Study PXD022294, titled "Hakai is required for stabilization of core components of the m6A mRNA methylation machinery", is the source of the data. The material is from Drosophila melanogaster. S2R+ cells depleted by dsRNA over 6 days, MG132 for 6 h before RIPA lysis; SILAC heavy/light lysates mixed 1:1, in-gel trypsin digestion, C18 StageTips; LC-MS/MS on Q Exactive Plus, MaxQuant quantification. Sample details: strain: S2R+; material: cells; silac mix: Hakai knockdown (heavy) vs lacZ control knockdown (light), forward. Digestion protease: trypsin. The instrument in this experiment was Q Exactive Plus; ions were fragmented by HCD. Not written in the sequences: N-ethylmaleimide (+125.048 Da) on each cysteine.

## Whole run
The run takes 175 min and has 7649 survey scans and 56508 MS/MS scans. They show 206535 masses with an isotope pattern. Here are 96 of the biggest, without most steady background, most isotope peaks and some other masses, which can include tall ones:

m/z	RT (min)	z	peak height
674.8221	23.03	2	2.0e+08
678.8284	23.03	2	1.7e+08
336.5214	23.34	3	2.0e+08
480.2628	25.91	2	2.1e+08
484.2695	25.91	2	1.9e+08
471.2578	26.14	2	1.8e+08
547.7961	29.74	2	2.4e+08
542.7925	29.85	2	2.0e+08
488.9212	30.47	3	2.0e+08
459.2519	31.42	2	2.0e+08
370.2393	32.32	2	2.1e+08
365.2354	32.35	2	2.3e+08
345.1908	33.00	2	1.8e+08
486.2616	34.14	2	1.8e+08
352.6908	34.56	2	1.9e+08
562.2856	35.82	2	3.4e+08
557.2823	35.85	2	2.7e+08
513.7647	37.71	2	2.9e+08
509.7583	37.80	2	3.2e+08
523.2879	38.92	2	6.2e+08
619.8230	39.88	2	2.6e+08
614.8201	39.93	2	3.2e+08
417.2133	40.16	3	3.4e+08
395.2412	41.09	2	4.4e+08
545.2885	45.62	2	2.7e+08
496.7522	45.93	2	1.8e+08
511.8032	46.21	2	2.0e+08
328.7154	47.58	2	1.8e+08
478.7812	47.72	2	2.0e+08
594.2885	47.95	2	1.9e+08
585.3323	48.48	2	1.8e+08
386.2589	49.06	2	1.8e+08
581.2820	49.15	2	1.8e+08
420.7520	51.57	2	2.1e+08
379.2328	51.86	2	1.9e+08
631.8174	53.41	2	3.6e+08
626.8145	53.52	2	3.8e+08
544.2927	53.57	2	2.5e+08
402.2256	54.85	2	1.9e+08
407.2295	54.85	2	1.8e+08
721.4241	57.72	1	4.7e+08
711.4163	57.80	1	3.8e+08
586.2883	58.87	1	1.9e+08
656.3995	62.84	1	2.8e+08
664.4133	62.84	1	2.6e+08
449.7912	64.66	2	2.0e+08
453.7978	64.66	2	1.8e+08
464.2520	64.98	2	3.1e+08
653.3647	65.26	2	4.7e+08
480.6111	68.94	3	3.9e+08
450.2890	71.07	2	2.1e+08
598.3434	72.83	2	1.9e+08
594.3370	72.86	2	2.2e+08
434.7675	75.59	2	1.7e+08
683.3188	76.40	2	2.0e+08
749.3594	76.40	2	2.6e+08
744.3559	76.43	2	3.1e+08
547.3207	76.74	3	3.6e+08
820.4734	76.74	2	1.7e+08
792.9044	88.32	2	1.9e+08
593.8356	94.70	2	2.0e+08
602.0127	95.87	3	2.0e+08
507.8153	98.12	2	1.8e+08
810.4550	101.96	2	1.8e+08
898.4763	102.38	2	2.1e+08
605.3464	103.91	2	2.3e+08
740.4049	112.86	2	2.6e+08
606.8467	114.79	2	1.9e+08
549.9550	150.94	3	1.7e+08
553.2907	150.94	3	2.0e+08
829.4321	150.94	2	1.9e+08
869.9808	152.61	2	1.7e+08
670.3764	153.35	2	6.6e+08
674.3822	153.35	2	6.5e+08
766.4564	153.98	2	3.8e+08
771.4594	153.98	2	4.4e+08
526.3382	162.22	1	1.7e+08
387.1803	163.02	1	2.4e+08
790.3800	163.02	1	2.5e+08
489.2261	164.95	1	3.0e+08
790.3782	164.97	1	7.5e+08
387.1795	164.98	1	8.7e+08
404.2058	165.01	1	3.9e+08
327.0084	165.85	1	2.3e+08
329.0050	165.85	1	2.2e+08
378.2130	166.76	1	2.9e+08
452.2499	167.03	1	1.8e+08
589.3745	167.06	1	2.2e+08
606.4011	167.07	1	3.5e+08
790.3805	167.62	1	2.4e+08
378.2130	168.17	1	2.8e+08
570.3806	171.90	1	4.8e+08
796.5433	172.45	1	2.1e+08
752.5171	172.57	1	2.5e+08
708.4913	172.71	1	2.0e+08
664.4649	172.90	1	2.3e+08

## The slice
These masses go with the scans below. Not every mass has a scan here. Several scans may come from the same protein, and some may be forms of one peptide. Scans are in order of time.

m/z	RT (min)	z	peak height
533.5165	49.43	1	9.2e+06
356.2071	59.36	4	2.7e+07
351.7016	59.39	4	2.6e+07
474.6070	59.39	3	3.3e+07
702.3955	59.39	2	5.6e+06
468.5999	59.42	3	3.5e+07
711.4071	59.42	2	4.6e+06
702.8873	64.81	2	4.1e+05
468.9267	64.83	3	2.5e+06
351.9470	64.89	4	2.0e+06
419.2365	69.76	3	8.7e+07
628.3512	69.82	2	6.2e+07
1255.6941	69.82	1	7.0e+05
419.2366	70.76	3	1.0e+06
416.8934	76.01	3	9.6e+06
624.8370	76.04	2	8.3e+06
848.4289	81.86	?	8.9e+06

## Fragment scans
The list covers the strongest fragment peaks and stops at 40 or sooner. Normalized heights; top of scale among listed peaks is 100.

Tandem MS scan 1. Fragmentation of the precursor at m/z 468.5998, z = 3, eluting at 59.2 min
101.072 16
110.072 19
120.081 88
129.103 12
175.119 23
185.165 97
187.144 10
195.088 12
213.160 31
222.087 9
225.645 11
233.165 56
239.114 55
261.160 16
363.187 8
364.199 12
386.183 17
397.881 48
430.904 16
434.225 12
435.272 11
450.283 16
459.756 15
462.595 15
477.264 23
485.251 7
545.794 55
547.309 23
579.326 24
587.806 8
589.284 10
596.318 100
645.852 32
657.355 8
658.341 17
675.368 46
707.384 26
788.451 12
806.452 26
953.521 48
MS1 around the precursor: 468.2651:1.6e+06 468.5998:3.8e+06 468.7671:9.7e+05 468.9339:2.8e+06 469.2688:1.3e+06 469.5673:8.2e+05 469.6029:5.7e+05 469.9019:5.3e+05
Labelled peaks:
101.072  immonium Q
110.072  immonium H
120.081  immonium F
175.119  y1
185.165  a2
213.160  b2
225.645  y3 2+
239.114  int(TH)
364.199  y8 3+
386.183  int(THF)
397.881  y9 3+
430.904  y10 3+
450.283  y3
462.595  parent-H2O 3+
477.264  y7 2+
485.251  int(VTHF)
545.794  y8 2+
579.326  y4
587.806  y9-NH3 2+
596.318  y9 2+
645.852  y10 2+
707.384  y5
806.452  y6
953.521  y7
Proposed peptides:
1. LVTHFVQEFKR 0.99

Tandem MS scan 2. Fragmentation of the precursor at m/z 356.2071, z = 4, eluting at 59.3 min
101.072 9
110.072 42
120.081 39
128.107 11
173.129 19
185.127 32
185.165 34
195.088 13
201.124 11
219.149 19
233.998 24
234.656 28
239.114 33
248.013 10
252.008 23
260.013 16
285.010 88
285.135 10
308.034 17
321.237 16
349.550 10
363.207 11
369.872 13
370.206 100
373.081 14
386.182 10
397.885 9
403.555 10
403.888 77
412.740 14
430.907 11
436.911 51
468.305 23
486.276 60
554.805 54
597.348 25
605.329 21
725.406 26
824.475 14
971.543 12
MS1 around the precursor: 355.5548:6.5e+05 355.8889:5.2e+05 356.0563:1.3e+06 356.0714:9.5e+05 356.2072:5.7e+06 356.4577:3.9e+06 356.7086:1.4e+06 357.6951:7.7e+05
Compared with scan 1, this peptide measures about 18.02 Da heavier. Shifted by that mass, divided by the ion's charge: that scan's y3 to 468.305, y3 2+ to 234.656, y4 to 597.348, y5 to 725.406, y6 to 824.475.
Labelled peaks:
101.072  immonium Q
110.072  immonium H
120.081  immonium F
173.129  int(VT-CO)
185.127  y1
185.165  a2
201.124  int(VT)
234.656  y3 2+
239.114  int(TH)
285.135  int(HF)
321.237  y2
363.207  y5 2+
370.206  y8 3+
386.182  int(THF)
403.888  y9 3+
412.740  y6 2+
436.911  y10 3+
468.305  y3
486.276  y7 2+
554.805  y8 2+
597.348  y4
605.329  y9 2+
725.406  y5
824.475  y6
971.543  y7
Proposed peptides:
1. LVTHFVQEFK[+8.0142]R[+10.0083] 0.99

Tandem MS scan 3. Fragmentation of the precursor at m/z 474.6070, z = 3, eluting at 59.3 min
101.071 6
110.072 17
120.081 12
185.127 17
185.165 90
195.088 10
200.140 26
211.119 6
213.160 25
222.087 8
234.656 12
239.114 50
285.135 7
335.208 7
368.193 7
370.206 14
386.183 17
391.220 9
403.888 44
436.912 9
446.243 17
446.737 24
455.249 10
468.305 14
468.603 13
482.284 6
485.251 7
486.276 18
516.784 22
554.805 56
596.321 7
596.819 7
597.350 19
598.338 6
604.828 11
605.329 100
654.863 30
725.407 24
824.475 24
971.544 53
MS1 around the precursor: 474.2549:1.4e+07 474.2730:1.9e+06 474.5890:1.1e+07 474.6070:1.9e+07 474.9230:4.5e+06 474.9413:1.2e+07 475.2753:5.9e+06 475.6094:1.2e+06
The same neutral mass as scan 2, in a different charge state and at about the same time. Recurring here: that scan's y6, y7, y7 2+, y8 2+, y8 3+, y9 2+, y9 3+ and y10 3+.
Labelled peaks:
101.071  immonium Q
110.072  immonium H
120.081  immonium F
185.127  y1
185.165  a2
211.119  int(TH-CO)
213.160  b2
234.656  y3 2+
239.114  int(TH)
285.135  int(HF)
370.206  y8 3+
386.183  int(THF)
403.888  y9 3+
436.912  y10 3+
468.305  y3
468.603  parent-H2O 3+
485.251  int(VTHF)
486.276  y7 2+
554.805  y8 2+
596.321  y9-H2O 2+
596.819  y9-NH3 2+
597.350  y4
598.338  b5
605.329  y9 2+
654.863  y10 2+
725.407  y5
824.475  y6
971.544  y7
Proposed peptides:
1. LVTHFVQEFK[+8.0142]R[+10.0083] 0.99

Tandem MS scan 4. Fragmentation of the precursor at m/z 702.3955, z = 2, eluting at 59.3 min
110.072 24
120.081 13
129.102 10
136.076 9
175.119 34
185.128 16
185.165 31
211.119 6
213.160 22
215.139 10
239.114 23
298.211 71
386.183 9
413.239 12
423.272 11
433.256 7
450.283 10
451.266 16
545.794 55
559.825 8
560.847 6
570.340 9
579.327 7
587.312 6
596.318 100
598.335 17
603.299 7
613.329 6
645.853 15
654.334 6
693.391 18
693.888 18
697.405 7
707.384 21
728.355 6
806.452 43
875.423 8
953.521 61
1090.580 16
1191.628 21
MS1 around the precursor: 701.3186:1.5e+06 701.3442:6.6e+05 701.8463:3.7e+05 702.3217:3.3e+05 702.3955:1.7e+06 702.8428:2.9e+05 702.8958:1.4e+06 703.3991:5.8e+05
The same neutral mass as scan 1, at another charge and at about the same time. The peaks in common include scan 1's y3, y4, y5, y6, y7, y8 2+, y9 2+ and y10 2+.
Labelled peaks:
110.072  immonium H
120.081  immonium F
175.119  y1
185.165  a2
211.119  int(TH-CO)
213.160  b2
239.114  int(TH)
386.183  int(THF)
413.239  b7 2+
423.272  a4
433.256  b4-H2O
450.283  y3
451.266  b4
545.794  y8 2+
570.340  a5
579.327  y4
587.312  y9-H2O 2+
596.318  y9 2+
598.335  b5
645.853  y10 2+
693.391  parent-H2O 2+
693.888  parent-H2O 2+ isotope
697.405  b6
707.384  y5
806.452  y6
953.521  y7
1090.580  y8
1191.628  y9
Proposed peptides:
1. LVTHFVQEFKR 0.99

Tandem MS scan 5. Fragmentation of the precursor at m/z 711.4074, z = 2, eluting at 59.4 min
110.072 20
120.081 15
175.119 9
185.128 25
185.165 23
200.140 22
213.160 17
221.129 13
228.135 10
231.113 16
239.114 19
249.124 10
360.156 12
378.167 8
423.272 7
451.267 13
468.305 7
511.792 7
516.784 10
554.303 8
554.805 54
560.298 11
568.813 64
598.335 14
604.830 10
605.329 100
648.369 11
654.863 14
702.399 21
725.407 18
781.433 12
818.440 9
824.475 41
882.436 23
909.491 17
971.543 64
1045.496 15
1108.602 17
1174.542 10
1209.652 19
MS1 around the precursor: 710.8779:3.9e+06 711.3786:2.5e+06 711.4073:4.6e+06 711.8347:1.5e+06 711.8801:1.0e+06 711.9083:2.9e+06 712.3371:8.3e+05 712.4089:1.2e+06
The same neutral mass as scan 2, at another charge and at about the same time. The peaks in common include that scan's y1, y3, y5, y6, y7, y8 2+ and y9 2+.
Labelled peaks:
110.072  immonium H
120.081  immonium F
185.128  y1
185.165  a2
200.140  int(VQ-CO)
213.160  b2
228.135  int(VQ)
239.114  int(TH)
423.272  a4
451.267  b4
468.305  y3
554.805  y8 2+
598.335  b5
605.329  y9 2+
654.863  y10 2+
702.399  parent-H2O 2+
725.407  y5
824.475  y6
971.543  y7
1108.602  y8
1209.652  y9
Proposed peptides:
1. LVTHFVQEFK[+8.0142]R[+10.0083] 0.99

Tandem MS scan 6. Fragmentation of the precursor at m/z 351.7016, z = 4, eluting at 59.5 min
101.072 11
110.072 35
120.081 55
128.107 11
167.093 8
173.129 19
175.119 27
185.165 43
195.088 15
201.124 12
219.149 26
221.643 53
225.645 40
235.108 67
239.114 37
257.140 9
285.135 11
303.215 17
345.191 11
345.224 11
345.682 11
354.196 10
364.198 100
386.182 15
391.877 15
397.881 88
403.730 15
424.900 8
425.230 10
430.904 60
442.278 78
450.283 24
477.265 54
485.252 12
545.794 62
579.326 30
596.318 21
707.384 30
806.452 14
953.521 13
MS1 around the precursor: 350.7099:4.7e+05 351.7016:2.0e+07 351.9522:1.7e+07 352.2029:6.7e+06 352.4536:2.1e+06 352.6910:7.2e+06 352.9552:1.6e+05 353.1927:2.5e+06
Same neutral mass as scan 1, at another charge and at about the same time. Shared peaks include that scan's y6, y7, y7 2+, y8 2+, y8 3+, y9 2+, y9 3+ and y10 3+.
Labelled peaks:
101.072  immonium Q
110.072  immonium H
120.081  immonium F
173.129  int(VT-CO)
175.119  y1
185.165  a2
201.124  int(VT)
225.645  y3 2+
239.114  int(TH)
257.140  int(HF-CO)
285.135  int(HF)
303.215  y2
345.191  y5-H2O 2+
345.682  y5-NH3 2+
354.196  y5 2+
364.198  y8 3+
386.182  int(THF)
397.881  y9 3+
403.730  y6 2+
430.904  y10 3+
450.283  y3
477.265  y7 2+
485.252  int(VTHF)
545.794  y8 2+
579.326  y4
596.318  y9 2+
707.384  y5
806.452  y6
953.521  y7
Proposed peptides:
1. LVTHFVQEFKR 0.99

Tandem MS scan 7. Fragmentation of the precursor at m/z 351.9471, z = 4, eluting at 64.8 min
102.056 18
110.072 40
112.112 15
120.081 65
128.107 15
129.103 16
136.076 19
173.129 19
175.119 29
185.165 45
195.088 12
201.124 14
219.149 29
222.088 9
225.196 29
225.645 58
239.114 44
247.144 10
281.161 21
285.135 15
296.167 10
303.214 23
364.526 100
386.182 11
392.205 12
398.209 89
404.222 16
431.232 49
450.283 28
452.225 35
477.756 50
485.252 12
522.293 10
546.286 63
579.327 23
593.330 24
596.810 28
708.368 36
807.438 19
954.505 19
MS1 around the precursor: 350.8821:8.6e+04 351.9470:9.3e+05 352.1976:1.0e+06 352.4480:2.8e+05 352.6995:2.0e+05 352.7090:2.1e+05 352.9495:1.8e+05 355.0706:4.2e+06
Relative to scan 1, this peptide measures about 0.98 Da heavier. Shared peaks include that scan's y1, y3, y3 2+ and y4. Moved by the same mass, divided by the ion's charge: scan 1's y5 to 708.368, y6 to 807.438, y7 to 954.505, y7 2+ to 477.756, y8 2+ to 546.286.
Labelled peaks:
102.056  immonium E
110.072  immonium H
120.081  immonium F
173.129  int(VT-CO)
175.119  y1
185.165  a2
201.124  int(VT)
219.149  int(FV-CO)
225.645  y3 2+
239.114  int(TH)
247.144  int(FV)
281.161  y4-H2O 2+
285.135  int(HF)
303.214  y2
364.526  y8 3+
386.182  int(THF)
398.209  y9 3+
404.222  y6 2+
431.232  y10 3+
450.283  y3
477.756  y7 2+
485.252  int(VTHF)
546.286  y8 2+
579.327  y4
596.810  y9 2+
708.368  y5
807.438  y6
954.505  y7
Proposed peptides:
1. LVTHFVQ[+0.9840]EFKR 0.99

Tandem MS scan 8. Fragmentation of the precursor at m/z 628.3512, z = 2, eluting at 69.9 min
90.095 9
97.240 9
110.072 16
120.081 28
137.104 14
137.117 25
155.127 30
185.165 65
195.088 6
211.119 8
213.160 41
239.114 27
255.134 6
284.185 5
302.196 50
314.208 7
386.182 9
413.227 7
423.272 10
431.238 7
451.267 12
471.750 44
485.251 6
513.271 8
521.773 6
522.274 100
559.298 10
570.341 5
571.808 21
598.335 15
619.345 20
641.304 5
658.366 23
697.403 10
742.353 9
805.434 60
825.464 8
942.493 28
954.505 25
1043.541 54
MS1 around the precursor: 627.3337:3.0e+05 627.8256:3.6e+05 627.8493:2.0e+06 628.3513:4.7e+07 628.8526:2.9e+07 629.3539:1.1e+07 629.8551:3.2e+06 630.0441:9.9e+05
Relative to scan 4, the neutral mass is about 148.09 Da lighter. Recurring here: that scan's b2, b4, b5 and b6. Moved by the same mass: scan 4's y3 to 302.196 (y2 here), y4 to 431.238 (y3 here), y5 to 559.298 (y4 here), y6 to 658.366 (y5 here), y7 to 805.434 (y6 here).
Labelled peaks:
110.072  immonium H
120.081  immonium F
137.117  y1-H2O
155.127  y1
185.165  a2
211.119  int(TH-CO)
213.160  b2
239.114  int(TH)
284.185  y2-H2O
302.196  y2
314.208  b3
386.182  int(THF)
413.227  y3-H2O
423.272  a4
431.238  y3
451.267  b4
471.750  y7 2+
485.251  int(VTHF)
513.271  y8-H2O 2+
522.274  y8 2+
559.298  y4
570.341  a5
571.808  y9 2+
598.335  b5
619.345  parent-H2O 2+
658.366  y5
697.403  b6
805.434  y6
825.464  b7
942.493  y7
954.505  b8
1043.541  y8
Proposed peptides:
1. LVTHFVQEFK[+8.0142] 0.99

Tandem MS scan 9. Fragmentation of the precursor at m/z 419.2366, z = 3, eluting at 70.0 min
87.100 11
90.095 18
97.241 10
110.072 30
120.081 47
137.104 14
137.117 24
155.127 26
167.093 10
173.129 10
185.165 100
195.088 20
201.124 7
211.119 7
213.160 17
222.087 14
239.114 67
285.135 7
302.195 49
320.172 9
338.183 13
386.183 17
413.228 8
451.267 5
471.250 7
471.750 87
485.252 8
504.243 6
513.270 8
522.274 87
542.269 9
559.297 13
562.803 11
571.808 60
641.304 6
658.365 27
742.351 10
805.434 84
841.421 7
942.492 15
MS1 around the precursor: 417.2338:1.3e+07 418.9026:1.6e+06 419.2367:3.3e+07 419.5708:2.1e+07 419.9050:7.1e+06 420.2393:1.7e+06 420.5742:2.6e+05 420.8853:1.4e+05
The same neutral mass as scan 8, in a different charge state and at about the same time. The peaks in common include that scan's y2, y4, y5, y6, y7, y7 2+, y8 2+ and y9 2+.
Labelled peaks:
110.072  immonium H
120.081  immonium F
137.117  y1-H2O
155.127  y1
173.129  int(VT-CO)
185.165  a2
201.124  int(VT)
211.119  int(TH-CO)
213.160  b2
239.114  int(TH)
285.135  int(HF)
302.195  y2
320.172  int(VTH-H2O)
338.183  int(VTH)
386.183  int(THF)
413.228  y3-H2O
451.267  b4
471.750  y7 2+
485.252  int(VTHF)
504.243  int(FVQE)
513.270  y8-H2O 2+
522.274  y8 2+
542.269  y4-NH3
559.297  y4
562.803  y9-H2O 2+
571.808  y9 2+
658.365  y5
805.434  y6
942.492  y7
Proposed peptides:
1. LVTHFVQEFK[+8.0142] 0.99

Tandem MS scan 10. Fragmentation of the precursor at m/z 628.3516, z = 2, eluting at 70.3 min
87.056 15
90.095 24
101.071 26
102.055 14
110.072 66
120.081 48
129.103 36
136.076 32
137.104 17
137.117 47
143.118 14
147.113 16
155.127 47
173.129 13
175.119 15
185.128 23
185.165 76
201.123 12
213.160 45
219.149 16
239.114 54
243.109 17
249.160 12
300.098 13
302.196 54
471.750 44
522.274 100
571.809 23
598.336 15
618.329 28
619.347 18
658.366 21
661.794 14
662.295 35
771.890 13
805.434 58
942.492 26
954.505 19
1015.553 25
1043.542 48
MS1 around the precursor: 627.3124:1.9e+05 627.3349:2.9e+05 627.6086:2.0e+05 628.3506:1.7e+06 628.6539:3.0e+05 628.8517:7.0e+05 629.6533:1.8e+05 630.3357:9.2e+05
The same neutral mass as scan 9, in a different charge state and at about the same time. Recurring here: scan 9's y1, y2, y5, y6, y7, y7 2+, y8 2+ and y9 2+.
Labelled peaks:
101.071  immonium Q
102.055  immonium E
110.072  immonium H
120.081  immonium F
137.117  y1-H2O
155.127  y1
173.129  int(VT-CO)
185.165  a2
201.123  int(VT)
213.160  b2
239.114  int(TH)
302.196  y2
471.750  y7 2+
522.274  y8 2+
571.809  y9 2+
598.336  b5
619.347  parent-H2O 2+
658.366  y5
805.434  y6
942.492  y7
954.505  b8
1043.542  y8
Proposed peptides:
1. LVTHFVQEFK[+8.0142] 0.99

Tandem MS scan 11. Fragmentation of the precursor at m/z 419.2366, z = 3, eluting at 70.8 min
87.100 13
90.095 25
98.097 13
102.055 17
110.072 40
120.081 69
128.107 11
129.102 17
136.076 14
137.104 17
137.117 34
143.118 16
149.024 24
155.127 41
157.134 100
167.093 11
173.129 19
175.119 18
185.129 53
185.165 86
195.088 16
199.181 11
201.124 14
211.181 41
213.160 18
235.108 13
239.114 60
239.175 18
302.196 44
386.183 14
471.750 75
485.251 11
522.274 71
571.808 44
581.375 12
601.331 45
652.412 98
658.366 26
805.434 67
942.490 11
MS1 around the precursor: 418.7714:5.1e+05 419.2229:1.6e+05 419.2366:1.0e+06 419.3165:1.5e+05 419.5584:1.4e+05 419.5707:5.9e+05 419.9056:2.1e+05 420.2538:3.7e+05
Same precursor as scan 9. The peaks in common include scan 9's y1, y2, y5, y6, y7, y7 2+, y8 2+ and y9 2+.
Labelled peaks:
102.055  immonium E
110.072  immonium H
120.081  immonium F
137.117  y1-H2O
155.127  y1
173.129  int(VT-CO)
185.165  a2
201.124  int(VT)
213.160  b2
239.114  int(TH)
302.196  y2
386.183  int(THF)
471.750  y7 2+
485.251  int(VTHF)
522.274  y8 2+
571.808  y9 2+
658.366  y5
805.434  y6
942.490  y7
Proposed peptides:
1. LVTHFVQEFK[+8.0142] 0.99

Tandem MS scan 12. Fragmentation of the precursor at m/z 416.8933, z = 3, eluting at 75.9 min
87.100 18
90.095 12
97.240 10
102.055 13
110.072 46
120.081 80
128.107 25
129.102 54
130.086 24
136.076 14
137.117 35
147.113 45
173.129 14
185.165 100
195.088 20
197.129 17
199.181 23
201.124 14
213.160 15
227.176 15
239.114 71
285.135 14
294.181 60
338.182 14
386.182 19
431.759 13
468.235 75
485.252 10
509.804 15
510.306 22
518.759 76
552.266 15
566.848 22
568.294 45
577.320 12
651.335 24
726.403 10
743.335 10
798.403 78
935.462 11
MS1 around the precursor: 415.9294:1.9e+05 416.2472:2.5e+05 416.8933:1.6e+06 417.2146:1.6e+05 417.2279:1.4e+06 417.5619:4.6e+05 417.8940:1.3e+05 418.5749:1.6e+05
Compared with scan 7, this peptide measures about 156.10 Da lighter. Moved by the same mass: scan 7's y2 to 147.113 (y1 here), y3 to 294.181 (y2 here), y5 to 552.266 (y4 here), y6 to 651.335 (y5 here), y7 to 798.403 (y6 here).
Labelled peaks:
102.055  immonium E
110.072  immonium H
120.081  immonium F
129.102  y1-H2O
130.086  y1-NH3
147.113  y1
173.129  int(VT-CO)
185.165  a2
201.124  int(VT)
213.160  b2
239.114  int(TH)
285.135  int(HF)
294.181  y2
338.182  int(VTH)
386.182  int(THF)
468.235  y7 2+
485.252  int(VTHF)
518.759  y8 2+
552.266  y4
568.294  y9 2+
651.335  y5
798.403  y6
935.462  y7
Proposed peptides:
1. LVTHFVQ[+0.9840]EFK 0.98

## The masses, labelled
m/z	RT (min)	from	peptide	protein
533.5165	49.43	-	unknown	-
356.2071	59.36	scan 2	LVTHFVQEFK[+8.0142]R[+10.0083]	Hsc70-4
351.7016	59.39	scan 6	LVTHFVQEFKR	Hsc70-4
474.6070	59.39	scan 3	LVTHFVQEFK[+8.0142]R[+10.0083]	Hsc70-4
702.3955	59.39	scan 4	LVTHFVQEFKR	Hsc70-4
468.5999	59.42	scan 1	LVTHFVQEFKR	Hsc70-4
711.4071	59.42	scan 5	LVTHFVQEFK[+8.0142]R[+10.0083]	Hsc70-4
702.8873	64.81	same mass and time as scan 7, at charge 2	LVTHFVQ[+0.9840]EFKR	Hsc70-4
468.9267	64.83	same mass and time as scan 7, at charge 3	LVTHFVQ[+0.9840]EFKR	Hsc70-4
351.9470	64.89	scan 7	LVTHFVQ[+0.9840]EFKR	Hsc70-4
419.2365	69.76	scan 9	LVTHFVQEFK[+8.0142]	Hsc70-4
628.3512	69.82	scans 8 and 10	LVTHFVQEFK[+8.0142]	Hsc70-4
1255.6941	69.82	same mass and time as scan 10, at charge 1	LVTHFVQEFK[+8.0142]	Hsc70-4
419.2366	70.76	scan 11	LVTHFVQEFK[+8.0142]	Hsc70-4
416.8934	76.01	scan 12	LVTHFVQ[+0.9840]EFK	Hsc70-4
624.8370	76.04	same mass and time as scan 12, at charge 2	LVTHFVQ[+0.9840]EFK	Hsc70-4
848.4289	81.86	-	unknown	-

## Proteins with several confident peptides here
- Scans 1, 2, 3, 4, 5, 6, 7, 8, 9, 10, 11 and 12: 2 peptides of Heat shock 70 kDa protein cognate 4 (Hsc70-4, P11147). These scans cover residues 237-247 of its 651 residues.